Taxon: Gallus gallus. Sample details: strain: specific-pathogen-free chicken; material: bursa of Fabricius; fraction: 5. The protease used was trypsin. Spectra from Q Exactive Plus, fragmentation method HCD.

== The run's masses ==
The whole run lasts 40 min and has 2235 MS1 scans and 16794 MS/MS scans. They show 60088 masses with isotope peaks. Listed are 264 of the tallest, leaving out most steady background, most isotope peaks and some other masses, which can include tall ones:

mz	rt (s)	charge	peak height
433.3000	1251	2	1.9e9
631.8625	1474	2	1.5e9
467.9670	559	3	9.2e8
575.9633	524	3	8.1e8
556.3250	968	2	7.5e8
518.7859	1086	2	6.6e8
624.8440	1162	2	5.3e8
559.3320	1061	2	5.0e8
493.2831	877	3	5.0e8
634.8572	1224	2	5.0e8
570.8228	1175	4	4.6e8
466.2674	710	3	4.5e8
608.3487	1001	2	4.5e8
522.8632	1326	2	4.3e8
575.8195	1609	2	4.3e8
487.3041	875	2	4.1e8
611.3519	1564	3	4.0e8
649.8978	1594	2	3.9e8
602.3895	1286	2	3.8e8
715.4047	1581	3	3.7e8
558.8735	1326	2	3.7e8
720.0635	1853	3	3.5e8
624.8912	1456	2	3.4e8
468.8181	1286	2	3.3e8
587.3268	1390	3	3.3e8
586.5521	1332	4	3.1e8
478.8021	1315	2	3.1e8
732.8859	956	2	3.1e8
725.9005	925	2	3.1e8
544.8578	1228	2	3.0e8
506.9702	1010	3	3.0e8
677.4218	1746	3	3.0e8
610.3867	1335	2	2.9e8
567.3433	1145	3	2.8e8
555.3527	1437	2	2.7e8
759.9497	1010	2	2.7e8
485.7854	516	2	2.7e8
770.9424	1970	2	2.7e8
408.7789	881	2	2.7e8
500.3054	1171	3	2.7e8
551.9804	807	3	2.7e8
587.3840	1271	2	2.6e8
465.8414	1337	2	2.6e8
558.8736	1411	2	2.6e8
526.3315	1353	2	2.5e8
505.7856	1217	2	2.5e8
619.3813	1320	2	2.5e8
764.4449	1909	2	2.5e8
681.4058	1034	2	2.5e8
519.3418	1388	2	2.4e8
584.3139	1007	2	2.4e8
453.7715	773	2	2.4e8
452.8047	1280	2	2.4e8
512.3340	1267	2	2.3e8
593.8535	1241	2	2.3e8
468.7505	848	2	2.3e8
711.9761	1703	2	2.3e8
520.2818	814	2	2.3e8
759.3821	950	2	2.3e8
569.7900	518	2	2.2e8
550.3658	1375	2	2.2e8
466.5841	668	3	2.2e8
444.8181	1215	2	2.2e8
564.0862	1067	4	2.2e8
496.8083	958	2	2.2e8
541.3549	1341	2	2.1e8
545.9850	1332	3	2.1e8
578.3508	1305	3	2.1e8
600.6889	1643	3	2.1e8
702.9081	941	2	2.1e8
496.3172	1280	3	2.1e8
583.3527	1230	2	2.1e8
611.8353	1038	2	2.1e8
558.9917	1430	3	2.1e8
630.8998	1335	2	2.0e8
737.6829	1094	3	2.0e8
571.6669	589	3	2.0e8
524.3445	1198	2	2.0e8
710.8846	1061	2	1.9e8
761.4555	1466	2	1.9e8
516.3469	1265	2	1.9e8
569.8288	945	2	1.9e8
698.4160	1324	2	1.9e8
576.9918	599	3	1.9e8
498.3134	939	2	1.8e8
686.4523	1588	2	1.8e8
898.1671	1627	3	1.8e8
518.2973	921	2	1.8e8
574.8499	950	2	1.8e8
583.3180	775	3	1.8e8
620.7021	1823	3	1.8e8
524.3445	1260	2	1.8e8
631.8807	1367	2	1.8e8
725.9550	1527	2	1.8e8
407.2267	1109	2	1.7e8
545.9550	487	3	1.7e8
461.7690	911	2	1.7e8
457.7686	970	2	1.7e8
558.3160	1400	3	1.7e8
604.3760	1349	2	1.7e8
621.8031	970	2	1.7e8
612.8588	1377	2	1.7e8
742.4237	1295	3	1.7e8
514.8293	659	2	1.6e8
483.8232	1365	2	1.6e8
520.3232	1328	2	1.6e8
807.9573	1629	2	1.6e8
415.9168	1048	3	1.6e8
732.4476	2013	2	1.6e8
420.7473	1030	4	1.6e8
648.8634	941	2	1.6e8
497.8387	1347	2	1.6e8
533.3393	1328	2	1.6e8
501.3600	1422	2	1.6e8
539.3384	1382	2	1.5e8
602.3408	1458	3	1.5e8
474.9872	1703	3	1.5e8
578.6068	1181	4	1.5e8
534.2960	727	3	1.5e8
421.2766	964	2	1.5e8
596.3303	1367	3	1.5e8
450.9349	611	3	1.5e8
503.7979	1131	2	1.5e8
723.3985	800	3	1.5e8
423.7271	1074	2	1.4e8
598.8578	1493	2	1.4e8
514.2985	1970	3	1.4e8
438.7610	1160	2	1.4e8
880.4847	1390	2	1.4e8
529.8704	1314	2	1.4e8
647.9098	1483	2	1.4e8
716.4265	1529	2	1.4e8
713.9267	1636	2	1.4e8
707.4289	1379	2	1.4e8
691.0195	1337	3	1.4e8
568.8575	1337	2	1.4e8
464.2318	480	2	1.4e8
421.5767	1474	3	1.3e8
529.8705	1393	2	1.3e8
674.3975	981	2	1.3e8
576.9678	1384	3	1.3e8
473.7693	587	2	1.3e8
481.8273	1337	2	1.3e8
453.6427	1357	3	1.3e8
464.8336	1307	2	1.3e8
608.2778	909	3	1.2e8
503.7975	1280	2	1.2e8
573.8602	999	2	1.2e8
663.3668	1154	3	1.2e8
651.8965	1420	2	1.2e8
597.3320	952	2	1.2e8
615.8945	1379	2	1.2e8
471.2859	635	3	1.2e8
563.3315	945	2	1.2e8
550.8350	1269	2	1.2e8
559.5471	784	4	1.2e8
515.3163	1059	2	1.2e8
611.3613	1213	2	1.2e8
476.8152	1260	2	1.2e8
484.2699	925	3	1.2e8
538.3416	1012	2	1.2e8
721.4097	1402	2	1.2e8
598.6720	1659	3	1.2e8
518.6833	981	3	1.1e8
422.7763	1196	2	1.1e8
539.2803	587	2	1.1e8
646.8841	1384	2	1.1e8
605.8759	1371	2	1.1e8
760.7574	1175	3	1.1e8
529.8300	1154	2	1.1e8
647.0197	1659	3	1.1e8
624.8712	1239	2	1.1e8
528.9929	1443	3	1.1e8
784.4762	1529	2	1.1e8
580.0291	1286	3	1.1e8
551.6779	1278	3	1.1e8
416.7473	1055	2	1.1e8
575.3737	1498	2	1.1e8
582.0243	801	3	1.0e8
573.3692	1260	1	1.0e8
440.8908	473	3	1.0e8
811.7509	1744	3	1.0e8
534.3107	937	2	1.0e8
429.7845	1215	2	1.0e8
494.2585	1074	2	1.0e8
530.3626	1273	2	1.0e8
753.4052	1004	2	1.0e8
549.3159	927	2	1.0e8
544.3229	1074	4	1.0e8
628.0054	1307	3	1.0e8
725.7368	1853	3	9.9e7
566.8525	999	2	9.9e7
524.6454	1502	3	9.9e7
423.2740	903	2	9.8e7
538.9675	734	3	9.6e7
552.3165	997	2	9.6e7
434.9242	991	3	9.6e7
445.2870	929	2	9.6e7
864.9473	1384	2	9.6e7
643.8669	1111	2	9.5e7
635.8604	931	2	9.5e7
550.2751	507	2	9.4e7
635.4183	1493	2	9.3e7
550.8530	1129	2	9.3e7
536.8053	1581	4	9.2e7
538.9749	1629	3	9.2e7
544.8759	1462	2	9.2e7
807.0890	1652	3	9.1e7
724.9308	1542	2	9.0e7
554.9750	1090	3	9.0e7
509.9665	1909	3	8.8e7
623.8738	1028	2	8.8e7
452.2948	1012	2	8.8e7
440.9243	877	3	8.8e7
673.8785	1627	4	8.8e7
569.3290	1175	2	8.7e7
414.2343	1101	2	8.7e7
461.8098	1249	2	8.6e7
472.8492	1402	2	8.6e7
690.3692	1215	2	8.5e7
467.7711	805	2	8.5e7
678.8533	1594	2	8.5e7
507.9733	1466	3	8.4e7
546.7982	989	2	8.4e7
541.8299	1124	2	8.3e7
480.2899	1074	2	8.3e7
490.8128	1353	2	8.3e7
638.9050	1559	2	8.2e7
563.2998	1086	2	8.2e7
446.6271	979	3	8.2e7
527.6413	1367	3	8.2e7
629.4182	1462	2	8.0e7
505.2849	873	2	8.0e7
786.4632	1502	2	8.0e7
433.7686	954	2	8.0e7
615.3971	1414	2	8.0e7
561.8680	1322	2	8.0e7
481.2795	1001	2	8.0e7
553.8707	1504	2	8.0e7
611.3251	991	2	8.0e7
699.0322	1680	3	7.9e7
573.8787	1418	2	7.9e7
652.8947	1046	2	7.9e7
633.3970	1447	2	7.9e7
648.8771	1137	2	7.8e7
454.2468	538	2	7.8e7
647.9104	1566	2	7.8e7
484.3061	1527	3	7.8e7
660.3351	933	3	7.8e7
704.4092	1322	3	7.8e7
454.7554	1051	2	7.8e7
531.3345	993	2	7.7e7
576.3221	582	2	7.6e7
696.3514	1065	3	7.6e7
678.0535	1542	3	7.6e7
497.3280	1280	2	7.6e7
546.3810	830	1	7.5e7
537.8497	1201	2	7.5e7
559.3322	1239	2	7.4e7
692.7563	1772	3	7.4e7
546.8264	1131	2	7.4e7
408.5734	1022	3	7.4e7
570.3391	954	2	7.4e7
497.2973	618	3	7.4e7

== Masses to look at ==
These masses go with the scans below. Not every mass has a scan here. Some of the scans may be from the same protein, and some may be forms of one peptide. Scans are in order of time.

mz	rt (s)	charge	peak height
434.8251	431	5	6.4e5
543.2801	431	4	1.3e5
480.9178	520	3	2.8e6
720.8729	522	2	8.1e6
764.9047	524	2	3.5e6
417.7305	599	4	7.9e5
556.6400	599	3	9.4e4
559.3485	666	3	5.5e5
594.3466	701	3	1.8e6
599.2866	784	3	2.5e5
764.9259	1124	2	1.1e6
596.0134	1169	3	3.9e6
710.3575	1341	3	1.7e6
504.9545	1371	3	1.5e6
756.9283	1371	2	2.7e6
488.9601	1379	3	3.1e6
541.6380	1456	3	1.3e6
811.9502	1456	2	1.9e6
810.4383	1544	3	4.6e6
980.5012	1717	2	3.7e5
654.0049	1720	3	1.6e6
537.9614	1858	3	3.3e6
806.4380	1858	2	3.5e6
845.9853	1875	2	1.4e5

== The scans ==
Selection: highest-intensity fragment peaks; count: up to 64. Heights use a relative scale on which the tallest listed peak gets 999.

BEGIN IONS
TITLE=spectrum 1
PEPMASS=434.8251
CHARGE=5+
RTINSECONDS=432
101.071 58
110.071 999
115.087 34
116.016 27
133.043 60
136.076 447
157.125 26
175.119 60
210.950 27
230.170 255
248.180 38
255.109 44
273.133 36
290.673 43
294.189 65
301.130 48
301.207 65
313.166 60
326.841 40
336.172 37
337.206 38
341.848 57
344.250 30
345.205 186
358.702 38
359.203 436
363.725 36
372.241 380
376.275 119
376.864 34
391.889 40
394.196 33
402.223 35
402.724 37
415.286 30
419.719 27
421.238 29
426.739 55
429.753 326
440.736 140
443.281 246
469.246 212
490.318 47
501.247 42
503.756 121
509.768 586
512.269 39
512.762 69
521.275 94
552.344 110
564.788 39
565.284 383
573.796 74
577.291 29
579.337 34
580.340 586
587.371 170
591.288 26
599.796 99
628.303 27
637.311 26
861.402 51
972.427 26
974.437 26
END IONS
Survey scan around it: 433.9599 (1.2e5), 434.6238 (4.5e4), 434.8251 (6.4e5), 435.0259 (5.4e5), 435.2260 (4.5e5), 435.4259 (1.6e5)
Sequences that fit:
1) (+229.16)-AAAHHYGSQC(+57.02)DRPNK(+229.16) (secure, 99%)
Protein: NADH dehydrogenase [ubiquinone] 1 alpha subcomplex subunit 8 (NDUFA8, A0A8V1ADS5)
Peak assignments:
  101.071 imm(Q)
  110.071 imm(H)
  133.043 imm(C(cam))
  136.076 imm(Y)
  230.170 whole tag
  273.133 int. HY-CO
  290.673 b4++
  294.189 y3++
  301.130 int. HY
  301.207 b1
  313.166 b7+++
  344.250 a2
  359.203 b5++
  363.725 y4-NH3++
  372.241 b2
  376.275 y1
  415.286 a3
  421.238 y5-NH3++
  429.753 y5++
  440.736 b6++
  443.281 b3
  469.246 b7++
  490.318 y2
  503.756 b8-H2O++
  509.768 y6++
  512.762 b8++
  552.344 a4
  564.788 y7-H2O++
  565.284 y7-NH3++
  573.796 y7++
  580.340 b4
  587.371 y3
  637.311 y9-NH3++

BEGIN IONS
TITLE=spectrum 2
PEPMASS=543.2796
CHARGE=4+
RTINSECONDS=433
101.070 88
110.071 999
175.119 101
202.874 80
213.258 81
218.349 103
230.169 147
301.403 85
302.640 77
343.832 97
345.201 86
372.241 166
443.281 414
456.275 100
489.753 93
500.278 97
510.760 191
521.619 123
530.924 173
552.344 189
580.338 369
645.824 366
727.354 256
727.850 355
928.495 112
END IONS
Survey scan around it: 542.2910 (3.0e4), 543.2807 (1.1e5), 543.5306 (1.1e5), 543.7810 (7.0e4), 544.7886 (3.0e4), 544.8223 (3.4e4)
The same neutral mass as scan 1, in a different charge state and at about the same time. Shared peaks include that scan's b2, b3 and b4.
Sequences that fit:
1) (+229.16)-AAAHHYGSQC(+57.02)DRPNK(+229.16) (probable, 90%)
Protein: NADH dehydrogenase [ubiquinone] 1 alpha subcomplex subunit 8 (NDUFA8, A0A8V1ADS5)
Peak assignments:
  101.070 imm(Q)
  110.071 imm(H)
  230.169 whole tag
  372.241 b2
  443.281 b3
  530.924 y11+++
  552.344 a4
  580.338 b4
  645.824 y9++
  727.354 y10++
  727.850 y10++ 13C

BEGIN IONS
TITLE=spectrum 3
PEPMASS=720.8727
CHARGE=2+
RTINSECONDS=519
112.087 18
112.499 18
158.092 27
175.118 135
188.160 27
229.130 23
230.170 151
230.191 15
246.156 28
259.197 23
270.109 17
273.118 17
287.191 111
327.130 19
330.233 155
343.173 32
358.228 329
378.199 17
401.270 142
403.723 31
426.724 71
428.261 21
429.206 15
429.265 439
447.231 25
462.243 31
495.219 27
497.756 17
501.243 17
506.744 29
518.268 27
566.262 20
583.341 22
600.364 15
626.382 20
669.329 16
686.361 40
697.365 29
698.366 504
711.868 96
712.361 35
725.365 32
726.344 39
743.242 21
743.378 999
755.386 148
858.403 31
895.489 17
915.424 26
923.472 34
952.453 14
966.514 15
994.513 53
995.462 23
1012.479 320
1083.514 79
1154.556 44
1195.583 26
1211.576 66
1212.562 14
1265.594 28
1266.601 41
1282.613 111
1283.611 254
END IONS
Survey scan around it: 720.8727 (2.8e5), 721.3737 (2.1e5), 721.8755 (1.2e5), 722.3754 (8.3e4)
Sequences that fit:
1) (+229.16)-GAAPGDGPAASNAR (secure, 99%)
Protein: Signal transducer and activator of transcription (STAT6, A0A8V1A4W2)
Peak assignments:
  112.087 imm(R-NH3)
  158.092 y1-NH3
  175.118 y1
  229.130 y2-NH3
  230.170 whole tag
  246.156 y2
  259.197 a1
  270.109 int. PGD
  273.118 int. ASN
  287.191 b1
  327.130 int. PGDG
  330.233 a2
  343.173 y3-NH3
  358.228 b2
  401.270 a3
  429.265 b3
  447.231 y4
  495.219 int. PGDGPA
  501.243 y5-NH3
  506.744 y11++
  518.268 y5
  583.341 b5
  669.329 y7-NH3
  686.361 y7
  698.366 b6
  711.868 p-H2O++
  712.361 p-NH3++
  725.365 y8-H2O
  743.378 y8
  755.386 b7
  858.403 y9
  915.424 y10
  923.472 b9
  966.514 a10
  994.513 b10
  995.462 y11-NH3
  1012.479 y11
  1083.514 y12
  1154.556 y13
  1195.583 b12

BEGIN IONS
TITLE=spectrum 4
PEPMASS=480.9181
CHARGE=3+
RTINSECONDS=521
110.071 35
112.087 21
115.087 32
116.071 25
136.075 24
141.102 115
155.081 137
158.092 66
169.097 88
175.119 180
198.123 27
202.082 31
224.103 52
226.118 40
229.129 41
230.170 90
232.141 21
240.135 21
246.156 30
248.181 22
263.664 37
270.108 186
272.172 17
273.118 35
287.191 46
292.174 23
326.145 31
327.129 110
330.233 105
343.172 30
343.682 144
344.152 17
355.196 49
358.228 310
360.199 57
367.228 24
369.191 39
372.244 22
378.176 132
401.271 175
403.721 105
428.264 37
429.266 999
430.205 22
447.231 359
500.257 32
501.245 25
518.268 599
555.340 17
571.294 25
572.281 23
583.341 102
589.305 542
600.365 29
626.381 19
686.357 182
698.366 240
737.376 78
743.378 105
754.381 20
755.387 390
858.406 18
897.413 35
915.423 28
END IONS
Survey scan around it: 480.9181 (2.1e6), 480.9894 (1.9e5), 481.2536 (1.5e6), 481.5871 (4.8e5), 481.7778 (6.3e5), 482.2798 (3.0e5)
The same neutral mass as scan 3, in a different charge state and at about the same time. The peaks in common include scan 3's y1, y2, y4, y5, y7, y8, y9 and y10.
Sequences that fit:
1) (+229.16)-GAAPGDGPAASNAR (secure, 99%)
Protein: Signal transducer and activator of transcription (STAT6, A0A8V1A4W2)
Peak assignments:
  112.087 imm(R-NH3)
  141.102 int. AP-CO
  155.081 int. PG
  158.092 y1-NH3
  169.097 int. AP
  175.119 y1
  202.082 int. SN
  226.118 int. APG
  229.129 y2-NH3
  230.170 whole tag
  240.135 int. AAP
  246.156 y2
  270.108 int. PGD
  273.118 int. ASN
  287.191 b1
  327.129 int. PGDG
  330.233 a2
  343.172 y3-NH3
  343.682 y7++
  358.228 b2
  360.199 y3
  401.271 a3
  429.266 b3
  430.205 y4-NH3
  447.231 y4
  500.257 y5-H2O
  501.245 y5-NH3
  518.268 y5
  571.294 y6-H2O
  572.281 y6-NH3
  583.341 b5
  589.305 y6
  686.357 y7
  698.366 b6
  737.376 b7-H2O
  743.378 y8
  755.387 b7
  858.406 y9
  897.413 y10-H2O
  915.423 y10

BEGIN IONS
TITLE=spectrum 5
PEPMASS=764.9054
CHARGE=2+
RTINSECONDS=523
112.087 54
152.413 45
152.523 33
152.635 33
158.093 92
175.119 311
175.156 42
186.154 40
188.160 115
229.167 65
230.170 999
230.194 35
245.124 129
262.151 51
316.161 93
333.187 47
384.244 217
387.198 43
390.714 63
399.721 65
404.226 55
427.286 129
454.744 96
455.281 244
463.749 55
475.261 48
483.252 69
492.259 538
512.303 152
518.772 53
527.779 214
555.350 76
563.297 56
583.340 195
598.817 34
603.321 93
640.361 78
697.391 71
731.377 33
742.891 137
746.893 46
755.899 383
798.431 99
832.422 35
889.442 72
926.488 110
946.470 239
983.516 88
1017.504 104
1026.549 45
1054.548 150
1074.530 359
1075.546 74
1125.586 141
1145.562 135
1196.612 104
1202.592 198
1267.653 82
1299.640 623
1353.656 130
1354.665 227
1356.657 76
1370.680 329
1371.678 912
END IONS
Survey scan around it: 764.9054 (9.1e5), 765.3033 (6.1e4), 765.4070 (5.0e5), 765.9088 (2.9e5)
Sequences that fit:
1) (+229.16)-PGAGAGGTQGAAAASR (probable, 90%)
Peak assignments:
  112.087 imm(R-NH3)
  158.093 y1-NH3
  175.119 y1
  230.170 whole tag
  245.124 y2-NH3
  262.151 y2
  316.161 y3-NH3
  333.187 y3
  384.244 b2
  387.198 y4-NH3
  404.226 y4
  427.286 a3
  455.281 b3
  475.261 y5
  512.303 b4
  583.340 b5
  603.321 y7
  640.361 b6
  697.391 b7
  731.377 y8
  755.899 p-H2O++
  798.431 b8
  832.422 y9
  889.442 y10
  926.488 b9
  946.470 y11
  983.516 b10
  1017.504 y12
  1026.549 a11
  1054.548 b11
  1074.530 y13
  1125.586 b12
  1145.562 y14
  1196.612 b13
  1202.592 y15
  1267.653 b14

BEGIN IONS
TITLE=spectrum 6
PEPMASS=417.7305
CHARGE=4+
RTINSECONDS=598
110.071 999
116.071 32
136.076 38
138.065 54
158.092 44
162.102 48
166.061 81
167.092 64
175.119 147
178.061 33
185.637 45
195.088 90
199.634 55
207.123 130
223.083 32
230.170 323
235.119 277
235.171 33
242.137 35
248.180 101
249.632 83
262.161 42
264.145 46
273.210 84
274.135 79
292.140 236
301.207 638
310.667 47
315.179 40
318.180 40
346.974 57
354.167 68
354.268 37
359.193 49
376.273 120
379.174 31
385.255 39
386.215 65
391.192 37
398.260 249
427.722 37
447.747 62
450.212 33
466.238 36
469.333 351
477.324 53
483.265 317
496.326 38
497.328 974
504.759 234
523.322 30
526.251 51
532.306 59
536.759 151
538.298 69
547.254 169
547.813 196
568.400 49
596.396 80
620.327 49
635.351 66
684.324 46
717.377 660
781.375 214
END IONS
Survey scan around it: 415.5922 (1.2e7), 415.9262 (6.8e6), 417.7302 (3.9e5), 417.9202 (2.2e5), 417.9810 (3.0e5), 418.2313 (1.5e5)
Sequences that fit:
1) (+229.16)-APVVPGHPHPAGM(+15.99)R (secure, 99%)
Protein: DNA polymerase delta interacting protein 3 (POLDIP3, Q5F4B6)
Peak assignments:
  110.071 imm(H)
  158.092 y1-NH3
  167.092 int. GH-CO
  175.119 y1
  195.088 int. GH
  207.123 int. HP-CO
  230.170 whole tag
  235.119 int. HP
  242.137 y5-CH4SO++
  273.210 a1
  274.135 y5++
  292.140 int. PGH
  301.207 b1
  315.179 y3-CH4SO
  359.193 y7-CH4SO++
  379.174 y3
  386.215 y4-CH4SO
  391.192 y7++
  398.260 b2
  450.212 y4
  469.333 a3
  483.265 y5-CH4SO
  497.328 b3
  504.759 y10-CH4SO++
  526.251 int. PGHPH
  536.759 y10++
  568.400 a4
  596.396 b4
  620.327 y6-CH4SO
  684.324 y6
  717.377 y7-CH4SO
  781.375 y7

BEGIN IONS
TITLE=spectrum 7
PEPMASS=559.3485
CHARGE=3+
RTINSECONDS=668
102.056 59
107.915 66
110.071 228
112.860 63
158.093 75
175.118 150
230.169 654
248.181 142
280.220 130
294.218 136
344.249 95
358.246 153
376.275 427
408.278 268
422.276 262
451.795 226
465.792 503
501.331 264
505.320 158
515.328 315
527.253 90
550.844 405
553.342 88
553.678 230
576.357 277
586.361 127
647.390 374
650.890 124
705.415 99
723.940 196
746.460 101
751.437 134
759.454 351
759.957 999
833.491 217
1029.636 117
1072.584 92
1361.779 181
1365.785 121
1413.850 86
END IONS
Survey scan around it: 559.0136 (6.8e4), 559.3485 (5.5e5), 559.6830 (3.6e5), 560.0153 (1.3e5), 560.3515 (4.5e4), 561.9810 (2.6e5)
Sequences that fit:
1) (+229.16)-K(+229.16)QQSVAAEK(+229.16) (secure, 99%)
Protein: DNA polymerase delta interacting protein 3 (POLDIP3, Q5F4B6)
Peak assignments:
  102.056 imm(E)
  230.169 whole tag
  294.218 b1++
  358.246 b2++
  376.275 y1
  422.276 b3++
  465.792 b4++
  505.320 y2
  515.328 b5++
  550.844 b6++
  553.342 p-H2O+++
  553.678 p-NH3+++
  576.357 y3
  586.361 b7++
  647.390 y4
  650.890 b8++
  746.460 y5
  833.491 y6
  1029.636 b5
  1072.584 y8-NH3

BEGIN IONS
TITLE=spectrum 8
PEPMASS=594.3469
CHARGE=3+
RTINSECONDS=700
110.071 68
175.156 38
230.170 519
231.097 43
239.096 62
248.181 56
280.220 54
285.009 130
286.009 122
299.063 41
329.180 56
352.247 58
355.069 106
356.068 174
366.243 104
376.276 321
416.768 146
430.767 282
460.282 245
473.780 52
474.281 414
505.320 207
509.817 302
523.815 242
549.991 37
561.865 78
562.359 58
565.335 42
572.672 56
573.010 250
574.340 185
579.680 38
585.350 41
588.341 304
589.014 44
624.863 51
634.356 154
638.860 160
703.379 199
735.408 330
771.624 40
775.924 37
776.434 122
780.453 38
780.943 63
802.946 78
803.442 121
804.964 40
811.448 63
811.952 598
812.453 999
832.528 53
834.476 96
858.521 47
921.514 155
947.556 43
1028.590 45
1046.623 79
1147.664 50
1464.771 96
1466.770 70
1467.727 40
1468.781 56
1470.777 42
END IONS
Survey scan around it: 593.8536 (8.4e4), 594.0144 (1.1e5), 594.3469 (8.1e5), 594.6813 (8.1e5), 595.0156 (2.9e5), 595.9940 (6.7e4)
Sequences that fit:
1) (+229.16)-K(+229.16)GSESVTEEK(+229.16) (secure, 99%)
Protein: Signal transducer and activator of transcription (STAT6, A0A8V1A4W2)
Peak assignments:
  230.170 whole tag
  366.243 b3++
  376.276 y1
  430.767 b4++
  474.281 b5++
  505.320 y2
  523.815 b6++
  565.335 b7-H2O++
  574.340 b7++
  588.341 p-H2O+++
  634.356 y3
  638.860 b8++
  703.379 b9++
  735.408 y4
  834.476 y5
  921.514 y6
  947.556 b5
  1046.623 b6
  1147.664 b7

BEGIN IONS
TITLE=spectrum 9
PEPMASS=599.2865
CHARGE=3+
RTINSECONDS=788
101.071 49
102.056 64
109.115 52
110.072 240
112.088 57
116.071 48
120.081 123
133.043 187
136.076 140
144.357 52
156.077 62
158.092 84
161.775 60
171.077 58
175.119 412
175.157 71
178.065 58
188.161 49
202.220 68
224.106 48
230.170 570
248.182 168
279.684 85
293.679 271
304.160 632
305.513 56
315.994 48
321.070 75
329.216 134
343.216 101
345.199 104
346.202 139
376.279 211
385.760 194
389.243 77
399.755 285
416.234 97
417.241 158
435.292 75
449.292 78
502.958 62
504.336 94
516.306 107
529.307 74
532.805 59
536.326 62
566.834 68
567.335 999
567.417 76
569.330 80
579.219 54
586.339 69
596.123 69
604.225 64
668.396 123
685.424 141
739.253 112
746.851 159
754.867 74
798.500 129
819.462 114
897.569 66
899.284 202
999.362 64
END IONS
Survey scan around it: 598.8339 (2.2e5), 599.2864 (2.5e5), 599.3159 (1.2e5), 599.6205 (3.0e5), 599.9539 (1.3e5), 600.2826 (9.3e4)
Sequences that fit:
1) (+229.16)-RAEVLVC(+57.02)C(+57.02)C(+57.02)DER (secure, 99%)
Protein: Phosphatidylinositol-glycan biosynthesis class X protein (PIGX, A0A8V0ZZN8)
Peak assignments:
  102.056 imm(E)
  112.088 imm(R-NH3)
  133.043 imm(C(cam))
  158.092 y1-NH3
  175.119 y1
  230.170 whole tag
  293.679 b3++
  304.160 y2
  343.216 b4++
  399.755 b5++
  449.292 b6++
  529.307 b7++
  569.330 b3-NH3
  579.219 y4
  596.123 int. C(+57.02)C(+57.02)C(+57.02)D
  668.396 b4-NH3
  685.424 b4
  739.253 y5
  746.851 b10++
  798.500 b5
  897.569 b6
  899.284 y6

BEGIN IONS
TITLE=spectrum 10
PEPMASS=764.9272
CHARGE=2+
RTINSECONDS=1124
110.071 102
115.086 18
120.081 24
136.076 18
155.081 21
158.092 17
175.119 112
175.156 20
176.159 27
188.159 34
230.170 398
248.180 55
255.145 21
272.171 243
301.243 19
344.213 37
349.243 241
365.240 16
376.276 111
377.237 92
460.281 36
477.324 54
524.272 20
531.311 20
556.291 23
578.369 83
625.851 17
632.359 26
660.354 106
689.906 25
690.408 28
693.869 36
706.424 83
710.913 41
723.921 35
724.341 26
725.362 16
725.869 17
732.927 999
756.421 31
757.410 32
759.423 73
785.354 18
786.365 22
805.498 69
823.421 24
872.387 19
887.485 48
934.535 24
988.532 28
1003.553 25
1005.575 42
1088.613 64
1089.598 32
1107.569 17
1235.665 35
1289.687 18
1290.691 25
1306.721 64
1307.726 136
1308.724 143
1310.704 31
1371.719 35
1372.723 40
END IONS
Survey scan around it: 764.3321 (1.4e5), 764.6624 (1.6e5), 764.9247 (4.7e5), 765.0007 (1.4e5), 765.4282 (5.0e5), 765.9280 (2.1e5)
Sequences that fit:
1) (+229.16)-FM(+15.99)AEVQTTK(+229.16) (secure, 99%)
Protein: Signal transducer and activator of transcription (STAT6, A0A8V1A4W2)
Peak assignments:
  120.081 imm(F)
  230.170 whole tag
  349.243 a1
  376.276 y1
  377.237 b1
  477.324 y2
  524.272 b2
  531.311 b3-CH4SO
  578.369 y3
  660.354 b4-CH4SO
  706.424 y4
  724.341 b4
  732.927 p-CH4SO++
  756.421 p-NH3++
  759.423 b5-CH4SO
  805.498 y5
  823.421 b5
  887.485 b6-CH4SO
  934.535 y6
  988.532 y7-NH3
  1005.575 y7
  1088.613 y8-CH4SO

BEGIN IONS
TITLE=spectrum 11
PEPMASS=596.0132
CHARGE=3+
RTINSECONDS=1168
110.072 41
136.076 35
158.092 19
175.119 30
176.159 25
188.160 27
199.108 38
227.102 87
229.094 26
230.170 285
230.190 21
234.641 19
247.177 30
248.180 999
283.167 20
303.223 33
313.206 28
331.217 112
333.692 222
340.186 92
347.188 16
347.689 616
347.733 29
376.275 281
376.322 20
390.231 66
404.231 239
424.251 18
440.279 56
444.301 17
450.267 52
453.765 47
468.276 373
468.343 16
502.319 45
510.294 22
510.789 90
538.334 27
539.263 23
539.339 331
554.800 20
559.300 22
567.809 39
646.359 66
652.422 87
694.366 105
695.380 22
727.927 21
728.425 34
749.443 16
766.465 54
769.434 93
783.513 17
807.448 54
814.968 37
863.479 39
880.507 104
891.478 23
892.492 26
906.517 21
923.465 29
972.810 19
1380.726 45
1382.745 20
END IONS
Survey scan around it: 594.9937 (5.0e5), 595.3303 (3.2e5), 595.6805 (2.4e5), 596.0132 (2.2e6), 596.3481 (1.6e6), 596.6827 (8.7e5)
Sequences that fit:
1) (+229.16)-THPELVNNLYK(+229.16) (secure, 99%)
Protein: Protein-L-isoaspartate O-methyltransferase (PCMT1L, A0A1D5PIN1)
Peak assignments:
  110.072 imm(H)
  136.076 imm(Y)
  199.108 int. PE-CO
  227.102 int. PE
  229.094 int. NN
  230.170 whole tag
  234.641 b2++
  283.167 b3++
  303.223 a1
  331.217 b1
  340.186 int. PEL
  347.689 b4++
  376.275 y1
  404.231 b5++
  440.279 a2
  450.267 b2-H2O
  453.765 b6++
  468.276 b2
  510.789 b7++
  539.339 y2
  559.300 b8-NH3++
  567.809 b8++
  652.422 y3
  694.366 b4
  749.443 y4-NH3
  766.465 y4
  807.448 b5
  863.479 y5-NH3
  880.507 y5
  906.517 b6

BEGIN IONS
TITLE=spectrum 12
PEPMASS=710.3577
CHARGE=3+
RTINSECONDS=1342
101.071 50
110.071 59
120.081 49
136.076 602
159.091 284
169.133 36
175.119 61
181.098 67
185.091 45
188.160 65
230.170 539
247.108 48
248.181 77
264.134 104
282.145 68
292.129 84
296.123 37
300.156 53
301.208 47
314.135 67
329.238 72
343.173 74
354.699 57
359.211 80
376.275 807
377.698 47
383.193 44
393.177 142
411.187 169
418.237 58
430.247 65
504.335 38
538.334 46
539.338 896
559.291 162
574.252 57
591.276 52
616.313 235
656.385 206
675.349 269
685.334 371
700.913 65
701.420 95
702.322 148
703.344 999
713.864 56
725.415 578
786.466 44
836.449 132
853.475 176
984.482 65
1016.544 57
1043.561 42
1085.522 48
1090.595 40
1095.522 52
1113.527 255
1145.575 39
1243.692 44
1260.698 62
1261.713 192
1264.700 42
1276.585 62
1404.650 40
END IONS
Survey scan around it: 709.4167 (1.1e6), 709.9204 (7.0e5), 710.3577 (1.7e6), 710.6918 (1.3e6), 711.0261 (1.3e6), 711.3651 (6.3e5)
Sequences that fit:
1) (+229.16)-EAEGSPPSEYQWYK(+229.16) (secure, 99%)
Protein: Junctional adhesion molecule 2 (JAM2, A0A8V0YAJ2)
Peak assignments:
  101.071 imm(Q)
  136.076 imm(Y)
  159.091 imm(W)
  185.091 int. SP
  230.170 whole tag
  264.134 int. YQ-CO
  282.145 int. SPP
  292.129 int. YQ
  296.123 int. PSE-H2O
  314.135 int. PSE
  354.699 y3-NH3++
  359.211 b1
  376.275 y1
  411.187 int. PPSE
  430.247 b2
  539.338 y2
  559.291 b3
  574.252 int. PPSEY
  616.313 b4
  675.349 a5
  685.334 b5-H2O
  703.344 b5
  713.864 y9++
  725.415 y3
  836.449 y4-NH3
  853.475 y4
  984.482 b8
  1016.544 y5
  1085.522 a9
  1095.522 b9-H2O
  1113.527 b9
  1145.575 y6
  1276.585 b10
  1404.650 b11

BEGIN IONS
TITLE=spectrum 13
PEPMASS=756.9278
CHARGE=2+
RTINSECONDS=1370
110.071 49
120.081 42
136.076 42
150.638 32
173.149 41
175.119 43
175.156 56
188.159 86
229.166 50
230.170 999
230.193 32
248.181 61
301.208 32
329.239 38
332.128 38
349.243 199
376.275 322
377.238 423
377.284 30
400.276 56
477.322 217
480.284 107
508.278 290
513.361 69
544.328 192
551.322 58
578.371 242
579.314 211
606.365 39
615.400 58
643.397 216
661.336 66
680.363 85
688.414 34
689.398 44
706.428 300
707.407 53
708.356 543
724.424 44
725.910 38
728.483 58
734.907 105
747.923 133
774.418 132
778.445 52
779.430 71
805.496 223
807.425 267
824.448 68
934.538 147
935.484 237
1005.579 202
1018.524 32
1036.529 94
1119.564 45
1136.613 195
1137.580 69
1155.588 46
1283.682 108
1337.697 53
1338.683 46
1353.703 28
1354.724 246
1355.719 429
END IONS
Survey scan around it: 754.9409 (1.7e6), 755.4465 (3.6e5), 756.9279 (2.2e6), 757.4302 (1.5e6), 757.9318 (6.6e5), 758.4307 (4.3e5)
Compared with scan 10, this peptide measures about 16.00 Da lighter. Recurring here: scan 10's b1, y1, y2, y3, y4, y5, y6 and y7. Moved by the same mass: that scan's b2 to 508.278, b4 to 708.356, b5 to 807.425.
Sequences that fit:
1) (+229.16)-FMAEVQTTK(+229.16) (secure, 99%)
Protein: Signal transducer and activator of transcription (STAT6, A0A8V1A4W2)
Peak assignments:
  120.081 imm(F)
  230.170 whole tag
  332.128 int. MAE
  349.243 a1
  376.275 y1
  377.238 b1
  477.322 y2
  480.284 a2
  508.278 b2
  551.322 a3
  578.371 y3
  579.314 b3
  680.363 a4
  688.414 y4-H2O
  689.398 y4-NH3
  706.428 y4
  708.356 b4
  747.923 p-H2O++
  779.430 a5
  805.496 y5
  807.425 b5
  934.538 y6
  935.484 b6
  1005.579 y7
  1018.524 b7-H2O
  1036.529 b7
  1119.564 b8-H2O
  1136.613 y8
  1137.580 b8

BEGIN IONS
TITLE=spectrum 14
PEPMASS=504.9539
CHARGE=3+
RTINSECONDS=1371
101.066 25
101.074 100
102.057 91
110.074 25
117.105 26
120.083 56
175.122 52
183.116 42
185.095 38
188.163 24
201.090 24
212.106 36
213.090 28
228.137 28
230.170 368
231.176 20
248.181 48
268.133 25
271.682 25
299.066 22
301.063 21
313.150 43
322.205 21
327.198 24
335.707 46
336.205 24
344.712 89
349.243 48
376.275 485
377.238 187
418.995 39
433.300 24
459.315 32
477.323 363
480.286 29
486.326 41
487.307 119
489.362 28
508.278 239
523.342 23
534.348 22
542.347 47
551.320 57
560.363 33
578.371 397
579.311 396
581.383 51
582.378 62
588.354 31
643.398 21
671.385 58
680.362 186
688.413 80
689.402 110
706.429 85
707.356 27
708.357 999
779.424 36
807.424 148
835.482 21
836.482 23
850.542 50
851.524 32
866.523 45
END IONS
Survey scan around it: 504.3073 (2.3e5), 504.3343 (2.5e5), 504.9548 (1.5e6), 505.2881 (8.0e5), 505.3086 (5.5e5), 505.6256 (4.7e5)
The same neutral mass as scan 13, at another charge and at about the same time. Shared peaks include that scan's b2, b3, b4, b5, y1, y2, y3 and y4.
Sequences that fit:
1) (+229.16)-FMAEVQTTK(+229.16) (secure, 99%)
Protein: Signal transducer and activator of transcription (STAT6, A0A8V1A4W2)
Peak assignments:
  230.170 whole tag
  231.176 whole tag 13C
  344.712 y4-H2O++
  349.243 a1
  376.275 y1
  377.238 b1
  459.315 y2-H2O
  477.323 y2
  480.286 a2
  508.278 b2
  551.320 a3
  560.363 y3-H2O
  578.371 y3
  579.311 b3
  680.362 a4
  688.413 y4-H2O
  689.402 y4-NH3
  706.429 y4
  708.357 b4
  807.424 b5

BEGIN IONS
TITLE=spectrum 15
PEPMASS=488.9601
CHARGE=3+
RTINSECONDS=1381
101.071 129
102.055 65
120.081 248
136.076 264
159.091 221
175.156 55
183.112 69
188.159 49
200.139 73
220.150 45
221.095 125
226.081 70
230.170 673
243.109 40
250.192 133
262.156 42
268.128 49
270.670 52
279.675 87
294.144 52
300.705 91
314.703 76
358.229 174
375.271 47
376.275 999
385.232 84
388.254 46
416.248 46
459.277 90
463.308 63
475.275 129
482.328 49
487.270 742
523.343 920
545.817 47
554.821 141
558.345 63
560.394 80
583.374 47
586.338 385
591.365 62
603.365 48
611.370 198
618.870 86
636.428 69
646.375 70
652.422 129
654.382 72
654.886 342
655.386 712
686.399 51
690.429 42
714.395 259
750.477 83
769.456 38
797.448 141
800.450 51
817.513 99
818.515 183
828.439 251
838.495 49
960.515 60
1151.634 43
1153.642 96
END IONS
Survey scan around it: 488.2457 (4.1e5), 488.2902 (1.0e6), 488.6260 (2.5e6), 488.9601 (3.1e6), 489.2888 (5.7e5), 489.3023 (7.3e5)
Sequences that fit:
1) (+229.16)-QEVQNIFK(+229.16) via the M+1 peak (secure, 99%)
Protein: AP-2 complex subunit alpha (RCJMB04_7j8, Q5F3T4)
Peak assignments:
  101.071 imm(Q)
  102.055 imm(E)
  120.081 imm(F)
  230.170 whole tag
  243.109 int. QN
  358.229 b1
  376.275 y1
  459.277 a2
  487.270 b2
  523.343 y2
  558.345 a3
  586.338 b3
  636.428 y3
  686.399 a4
  714.395 b4
  750.477 y4
  800.450 a5
  828.439 b5

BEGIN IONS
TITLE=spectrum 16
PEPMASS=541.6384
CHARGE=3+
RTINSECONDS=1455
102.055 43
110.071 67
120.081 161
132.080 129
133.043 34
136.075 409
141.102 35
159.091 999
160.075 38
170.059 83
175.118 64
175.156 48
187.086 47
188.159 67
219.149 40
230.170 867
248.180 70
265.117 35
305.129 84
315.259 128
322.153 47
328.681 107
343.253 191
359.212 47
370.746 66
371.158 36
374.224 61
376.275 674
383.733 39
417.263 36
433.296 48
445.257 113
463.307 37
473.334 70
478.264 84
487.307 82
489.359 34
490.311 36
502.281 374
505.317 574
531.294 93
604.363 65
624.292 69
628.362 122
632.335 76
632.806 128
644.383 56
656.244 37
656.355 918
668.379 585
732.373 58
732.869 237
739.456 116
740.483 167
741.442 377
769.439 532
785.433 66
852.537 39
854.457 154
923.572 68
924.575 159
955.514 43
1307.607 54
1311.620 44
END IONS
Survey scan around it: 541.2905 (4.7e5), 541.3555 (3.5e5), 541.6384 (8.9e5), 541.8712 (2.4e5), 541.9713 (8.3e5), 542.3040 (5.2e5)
Sequences that fit:
1) (+229.16)-GSAGPGLWYEK(+229.16) (secure, 99%)
Protein: Mitochondrial rRNA methyltransferase 3 (MRM3, A0A8V1AKP0)
Peak assignments:
  102.055 imm(E)
  136.075 imm(Y)
  159.091 imm(W)
  230.170 whole tag
  374.224 b2
  376.275 y1
  417.263 a3
  445.257 b3
  487.307 y2-H2O
  502.281 b4
  505.317 y2
  628.362 a6
  656.355 b6
  668.379 y3
  741.442 a7
  769.439 b7
  854.457 y4
  955.514 b8

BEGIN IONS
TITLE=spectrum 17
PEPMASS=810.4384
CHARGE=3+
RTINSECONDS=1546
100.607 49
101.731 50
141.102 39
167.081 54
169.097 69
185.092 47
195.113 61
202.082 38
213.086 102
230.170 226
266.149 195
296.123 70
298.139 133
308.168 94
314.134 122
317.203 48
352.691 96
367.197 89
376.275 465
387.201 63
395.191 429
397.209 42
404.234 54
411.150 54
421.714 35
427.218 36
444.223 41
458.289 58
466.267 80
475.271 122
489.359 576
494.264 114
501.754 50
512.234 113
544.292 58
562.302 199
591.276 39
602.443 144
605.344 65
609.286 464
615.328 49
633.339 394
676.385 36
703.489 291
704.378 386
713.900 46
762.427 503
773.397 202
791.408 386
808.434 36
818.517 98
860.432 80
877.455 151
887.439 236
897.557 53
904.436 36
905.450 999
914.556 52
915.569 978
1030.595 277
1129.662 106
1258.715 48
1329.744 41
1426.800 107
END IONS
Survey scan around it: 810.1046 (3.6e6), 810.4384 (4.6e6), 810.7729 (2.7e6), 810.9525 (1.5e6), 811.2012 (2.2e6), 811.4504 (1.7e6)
Sequences that fit:
1) (+229.16)-SSASAASNPPAEVDPDTILK(+229.16) via the M+1 peak (secure, 99%)
Protein: DNA polymerase delta interacting protein 3 (POLDIP3, Q5F4B6)
Peak assignments:
  141.102 int. PA-CO
  169.097 int. PA
  185.092 int. DP-CO
  195.113 int. PP
  202.082 int. SN
  213.086 int. DP
  230.170 whole tag
  266.149 int. PPA
  296.123 int. PDT-H2O
  298.139 int. PAE
  314.134 int. PDT
  317.203 b1
  376.275 y1
  395.191 int. PPAE
  397.209 int. PAEV
  404.234 b2
  427.218 int. PDTI
  458.289 y6++
  475.271 b3
  489.359 y2
  494.264 int. PPAEV
  512.234 int. PAEVD
  544.292 b4-H2O
  562.302 b4
  602.443 y3
  605.344 a5
  609.286 int. PPAEVD
  615.328 b5-H2O
  633.339 b5
  676.385 a6
  703.489 y4
  704.378 b6
  713.900 y11++
  762.427 y12++
  773.397 b7-H2O
  791.408 b7
  818.517 y5
  877.455 a8
  887.439 b8-H2O
  897.557 y6-H2O
  905.450 b8
  915.569 y6
  1030.595 y7
  1129.662 y8
  1258.715 y9
  1329.744 y10
  1426.800 y11

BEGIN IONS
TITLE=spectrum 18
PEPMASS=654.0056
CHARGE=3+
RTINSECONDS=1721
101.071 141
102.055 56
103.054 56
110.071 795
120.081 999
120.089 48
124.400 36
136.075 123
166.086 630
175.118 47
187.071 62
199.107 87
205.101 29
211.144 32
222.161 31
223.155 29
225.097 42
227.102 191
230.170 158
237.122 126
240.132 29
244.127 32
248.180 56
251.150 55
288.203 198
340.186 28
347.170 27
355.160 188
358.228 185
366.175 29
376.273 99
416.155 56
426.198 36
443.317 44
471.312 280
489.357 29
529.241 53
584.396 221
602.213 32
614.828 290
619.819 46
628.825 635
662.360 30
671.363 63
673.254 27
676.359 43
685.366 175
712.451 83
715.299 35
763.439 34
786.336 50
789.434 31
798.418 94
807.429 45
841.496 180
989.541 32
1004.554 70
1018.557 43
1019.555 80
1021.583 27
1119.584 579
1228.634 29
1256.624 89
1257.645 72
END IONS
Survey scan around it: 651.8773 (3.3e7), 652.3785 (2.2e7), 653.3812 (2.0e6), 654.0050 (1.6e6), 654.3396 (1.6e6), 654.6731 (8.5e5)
Sequences that fit:
1) (+229.16)-QILAGEYDHLPEQAF (secure, 99%)
Protein: ATP synthase F(1) complex catalytic subunit beta, mitochondrial (ATP5F1B, Q5ZLC5)
Peak assignments:
  101.071 imm(Q)
  102.055 imm(E)
  110.071 imm(H)
  120.081 imm(F)
  136.075 imm(Y)
  166.086 y1
  187.071 int. GE
  199.107 int. PE-CO
  211.144 int. LP
  223.155 int. HL-CO
  227.102 int. PE
  230.170 whole tag
  237.122 y2
  251.150 int. HL
  340.186 int. LPE
  347.170 y3-H2O
  355.160 int. PEQ
  358.228 b1
  366.175 int. DHL
  416.155 int. YDH
  426.198 int. PEQA
  443.317 a2
  471.312 b2
  529.241 int. YDHL
  584.396 b3
  619.819 b9-H2O++
  628.825 b9++
  676.359 b10-H2O++
  685.366 b10++
  712.451 b5
  798.418 b12++
  841.496 b6
  1004.554 b7
  1119.584 b8

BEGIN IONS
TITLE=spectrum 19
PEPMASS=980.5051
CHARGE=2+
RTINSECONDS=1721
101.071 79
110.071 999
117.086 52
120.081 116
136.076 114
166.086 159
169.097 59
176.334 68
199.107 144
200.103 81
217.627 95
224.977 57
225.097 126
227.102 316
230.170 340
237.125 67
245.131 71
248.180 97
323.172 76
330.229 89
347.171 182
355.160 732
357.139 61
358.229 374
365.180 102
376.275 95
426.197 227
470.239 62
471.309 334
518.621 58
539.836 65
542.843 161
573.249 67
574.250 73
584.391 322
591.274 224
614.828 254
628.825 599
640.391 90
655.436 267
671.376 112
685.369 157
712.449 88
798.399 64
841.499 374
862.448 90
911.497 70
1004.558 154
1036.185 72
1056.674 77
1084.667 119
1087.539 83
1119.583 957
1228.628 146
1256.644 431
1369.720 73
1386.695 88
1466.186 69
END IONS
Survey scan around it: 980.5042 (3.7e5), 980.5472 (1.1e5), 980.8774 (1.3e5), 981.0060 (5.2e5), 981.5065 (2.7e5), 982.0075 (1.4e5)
Same neutral mass as scan 18, at another charge and at about the same time. Shared peaks include scan 18's b5, b6, b7, b8, b9++, b10++, y1 and y2.
Sequences that fit:
1) (+229.16)-QILAGEYDHLPEQAF (secure, 99%)
Protein: ATP synthase F(1) complex catalytic subunit beta, mitochondrial (ATP5F1B, Q5ZLC5)
Peak assignments:
  101.071 imm(Q)
  110.071 imm(H)
  120.081 imm(F)
  136.076 imm(Y)
  166.086 y1
  199.107 int. PE-CO
  200.103 int. QA
  227.102 int. PE
  230.170 whole tag
  237.125 y2
  330.229 a1
  347.171 y3-H2O
  355.160 int. PEQ
  358.229 b1
  365.180 y3
  426.197 int. PEQA
  471.309 b2
  574.250 y5-NH3
  584.391 b3
  591.274 y5
  628.825 b9++
  655.436 b4
  685.369 b10++
  712.449 b5
  841.499 b6
  862.448 b13++
  1004.558 b7
  1119.583 b8
  1256.644 b9
  1369.720 b10

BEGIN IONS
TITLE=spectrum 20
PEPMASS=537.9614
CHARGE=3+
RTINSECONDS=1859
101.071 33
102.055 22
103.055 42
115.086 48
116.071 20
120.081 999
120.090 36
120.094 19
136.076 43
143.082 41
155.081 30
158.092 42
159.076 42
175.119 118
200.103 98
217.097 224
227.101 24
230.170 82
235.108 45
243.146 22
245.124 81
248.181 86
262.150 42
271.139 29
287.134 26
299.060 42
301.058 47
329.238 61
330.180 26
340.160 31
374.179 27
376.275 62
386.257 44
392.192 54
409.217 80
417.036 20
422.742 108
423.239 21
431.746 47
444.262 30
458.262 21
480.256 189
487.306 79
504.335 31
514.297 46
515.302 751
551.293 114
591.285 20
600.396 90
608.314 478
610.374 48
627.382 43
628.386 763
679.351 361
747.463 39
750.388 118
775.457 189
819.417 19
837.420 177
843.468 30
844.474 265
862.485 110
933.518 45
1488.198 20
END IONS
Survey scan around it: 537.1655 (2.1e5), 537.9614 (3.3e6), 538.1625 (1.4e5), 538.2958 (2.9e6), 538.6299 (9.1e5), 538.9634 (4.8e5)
Sequences that fit:
1) (+229.16)-VGEIFSAAGAAFSR (secure, 99%)
Protein: Chromatin complexes subunit BAP18 (CUNH17orf49, A0A8V0X5D0)
Peak assignments:
  102.055 imm(E)
  115.086 int. AA-CO
  120.081 imm(F)
  143.082 int. AA
  158.092 y1-NH3
  159.076 int. SA
  175.119 y1
  200.103 int. AAG
  217.097 int. FS-H2O
  230.170 whole tag
  235.108 int. FS
  245.124 y2-NH3
  262.150 y2
  271.139 int. AAGA
  287.134 int. SAAG
  329.238 b1
  386.257 b2
  392.192 y3-NH3
  409.217 y3
  480.256 y4
  487.306 a3
  515.302 b3
  551.293 y5
  591.285 y6-NH3
  608.314 y6
  610.374 b4-H2O
  628.386 b4
  679.351 y7
  747.463 a5
  750.388 y8
  775.457 b5
  819.417 y9-H2O
  837.420 y9
  844.474 b6-H2O
  862.485 b6
  933.518 b7

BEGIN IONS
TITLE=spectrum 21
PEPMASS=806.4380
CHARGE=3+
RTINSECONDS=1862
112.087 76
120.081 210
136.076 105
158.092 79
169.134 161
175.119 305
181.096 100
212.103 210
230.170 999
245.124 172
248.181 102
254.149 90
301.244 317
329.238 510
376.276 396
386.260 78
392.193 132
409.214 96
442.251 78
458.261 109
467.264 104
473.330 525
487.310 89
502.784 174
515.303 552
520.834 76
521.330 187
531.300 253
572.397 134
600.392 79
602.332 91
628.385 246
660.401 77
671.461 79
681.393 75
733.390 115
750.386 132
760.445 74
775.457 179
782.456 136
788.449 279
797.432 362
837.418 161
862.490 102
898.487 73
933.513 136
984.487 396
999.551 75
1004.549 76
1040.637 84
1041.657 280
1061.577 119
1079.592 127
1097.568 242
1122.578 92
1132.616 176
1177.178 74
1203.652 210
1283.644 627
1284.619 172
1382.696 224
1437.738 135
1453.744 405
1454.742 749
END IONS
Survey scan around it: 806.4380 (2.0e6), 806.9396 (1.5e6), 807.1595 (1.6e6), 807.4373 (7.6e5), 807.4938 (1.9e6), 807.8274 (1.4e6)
Sequences that fit:
1) (+229.16)-TSASTK(+229.16)VGEIFSAAGAAFSR via the M+1 peak (probable, 90%)
Protein: Chromatin complexes subunit BAP18 (CUNH17orf49, A0A8V0X5D0)
Peak assignments:
  112.087 imm(R-NH3)
  120.081 imm(F)
  158.092 y1-NH3
  175.119 y1
  230.170 whole tag
  245.124 y2-NH3
  392.193 y3-NH3
  409.214 y3
  750.386 y8
  837.418 y9
  933.513 b15++
  984.487 y10
  1004.549 b17++
  1097.568 y11
  1283.644 y13
  1382.696 y14

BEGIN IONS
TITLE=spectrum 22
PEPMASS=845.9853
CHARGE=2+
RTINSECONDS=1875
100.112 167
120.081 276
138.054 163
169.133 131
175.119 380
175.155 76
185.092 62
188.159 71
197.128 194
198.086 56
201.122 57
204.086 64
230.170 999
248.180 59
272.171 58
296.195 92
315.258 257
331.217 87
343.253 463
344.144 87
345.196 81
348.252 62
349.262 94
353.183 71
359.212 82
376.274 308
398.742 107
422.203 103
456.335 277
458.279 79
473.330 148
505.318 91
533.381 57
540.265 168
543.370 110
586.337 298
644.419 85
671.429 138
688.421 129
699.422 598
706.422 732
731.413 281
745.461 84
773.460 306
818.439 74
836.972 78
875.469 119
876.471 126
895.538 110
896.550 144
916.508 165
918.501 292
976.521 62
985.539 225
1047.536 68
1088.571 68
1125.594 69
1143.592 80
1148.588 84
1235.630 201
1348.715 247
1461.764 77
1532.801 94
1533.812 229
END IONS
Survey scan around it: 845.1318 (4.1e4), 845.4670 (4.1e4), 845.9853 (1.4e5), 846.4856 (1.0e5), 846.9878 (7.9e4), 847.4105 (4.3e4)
Sequences that fit:
1) (+229.16)-LLSTEPDGTFLLR (secure, 99%)
Protein: Signal transducer and activator of transcription (STAT6, A0A8V1A4W2)
Peak assignments:
  120.081 imm(F)
  175.119 y1
  230.170 whole tag
  315.258 a1
  343.253 b1
  456.335 b2
  543.370 b3
  644.419 b4
  688.421 y6-H2O
  706.422 y6
  745.461 a5
  773.460 b5
  836.972 p-H2O++
  918.501 y8
  985.539 b7
  1047.536 y9
  1125.594 b9-H2O
  1143.592 b9
  1148.588 y10
  1235.630 y11
  1348.715 y12

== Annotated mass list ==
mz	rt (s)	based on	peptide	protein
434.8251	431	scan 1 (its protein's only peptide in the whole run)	(+229.16)-AAAHHYGSQC(+57.02)DRPNK(+229.16)	NDUFA8 (rests on one peptide)
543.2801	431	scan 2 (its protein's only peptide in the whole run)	(+229.16)-AAAHHYGSQC(+57.02)DRPNK(+229.16)	NDUFA8 (rests on one peptide)
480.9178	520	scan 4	(+229.16)-GAAPGDGPAASNAR	STAT6
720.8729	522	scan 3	(+229.16)-GAAPGDGPAASNAR	STAT6
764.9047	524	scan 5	(+229.16)-PGAGAGGTQGAAAASR	-
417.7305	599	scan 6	(+229.16)-APVVPGHPHPAGM(+15.99)R	POLDIP3
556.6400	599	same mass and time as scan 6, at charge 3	(+229.16)-APVVPGHPHPAGM(+15.99)R	POLDIP3
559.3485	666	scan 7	(+229.16)-K(+229.16)QQSVAAEK(+229.16)	POLDIP3
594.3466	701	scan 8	(+229.16)-K(+229.16)GSESVTEEK(+229.16)	STAT6
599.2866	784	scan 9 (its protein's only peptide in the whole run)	(+229.16)-RAEVLVC(+57.02)C(+57.02)C(+57.02)DER	PIGX (rests on one peptide)
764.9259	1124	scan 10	(+229.16)-FM(+15.99)AEVQTTK(+229.16)	STAT6
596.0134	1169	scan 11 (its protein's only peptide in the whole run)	(+229.16)-THPELVNNLYK(+229.16)	PCMT1L (rests on one peptide)
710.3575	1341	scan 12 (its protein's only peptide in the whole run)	(+229.16)-EAEGSPPSEYQWYK(+229.16)	JAM2 (rests on one peptide)
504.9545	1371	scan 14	(+229.16)-FMAEVQTTK(+229.16)	STAT6
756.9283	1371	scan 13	(+229.16)-FMAEVQTTK(+229.16)	STAT6
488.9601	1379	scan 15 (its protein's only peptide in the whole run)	(+229.16)-QEVQNIFK(+229.16) via the M+1 peak	AP-2 complex subunit alpha (Q5F3T4) (rests on one peptide)
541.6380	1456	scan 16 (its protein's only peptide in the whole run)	(+229.16)-GSAGPGLWYEK(+229.16)	MRM3 (rests on one peptide)
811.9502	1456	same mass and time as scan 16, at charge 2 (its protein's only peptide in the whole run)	(+229.16)-GSAGPGLWYEK(+229.16)	MRM3 (rests on one peptide)
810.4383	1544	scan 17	(+229.16)-SSASAASNPPAEVDPDTILK(+229.16) via the M+1 peak	POLDIP3
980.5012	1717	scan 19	(+229.16)-QILAGEYDHLPEQAF	ATP5F1B
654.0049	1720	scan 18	(+229.16)-QILAGEYDHLPEQAF	ATP5F1B
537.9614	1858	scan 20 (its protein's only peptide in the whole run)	(+229.16)-VGEIFSAAGAAFSR	CUNH17orf49 (rests on one peptide)
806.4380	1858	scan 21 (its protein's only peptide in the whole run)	(+229.16)-TSASTK(+229.16)VGEIFSAAGAAFSR via the M+1 peak	CUNH17orf49 (rests on one peptide)
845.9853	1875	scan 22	(+229.16)-LLSTEPDGTFLLR	STAT6

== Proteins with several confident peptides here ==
- Scans 3, 4, 8, 10, 13, 14 and 22: 4 peptides of Signal transducer and activator of transcription (STAT6, A0A8V1A4W2). These scans cover residues 286-299, 509-518, 594-602 and 685-697 of its 1002 residues.
- Scans 6, 7 and 17: 3 peptides of DNA polymerase delta interacting protein 3 (POLDIP3, Q5F4B6). These scans cover residues 102-110, 152-165 and 378-397 of its 418 residues.
- Scans 20 and 21: 2 peptides of Chromatin complexes subunit BAP18 (CUNH17orf49, A0A8V0X5D0). These scans cover residues 2-21 of its 162 residues.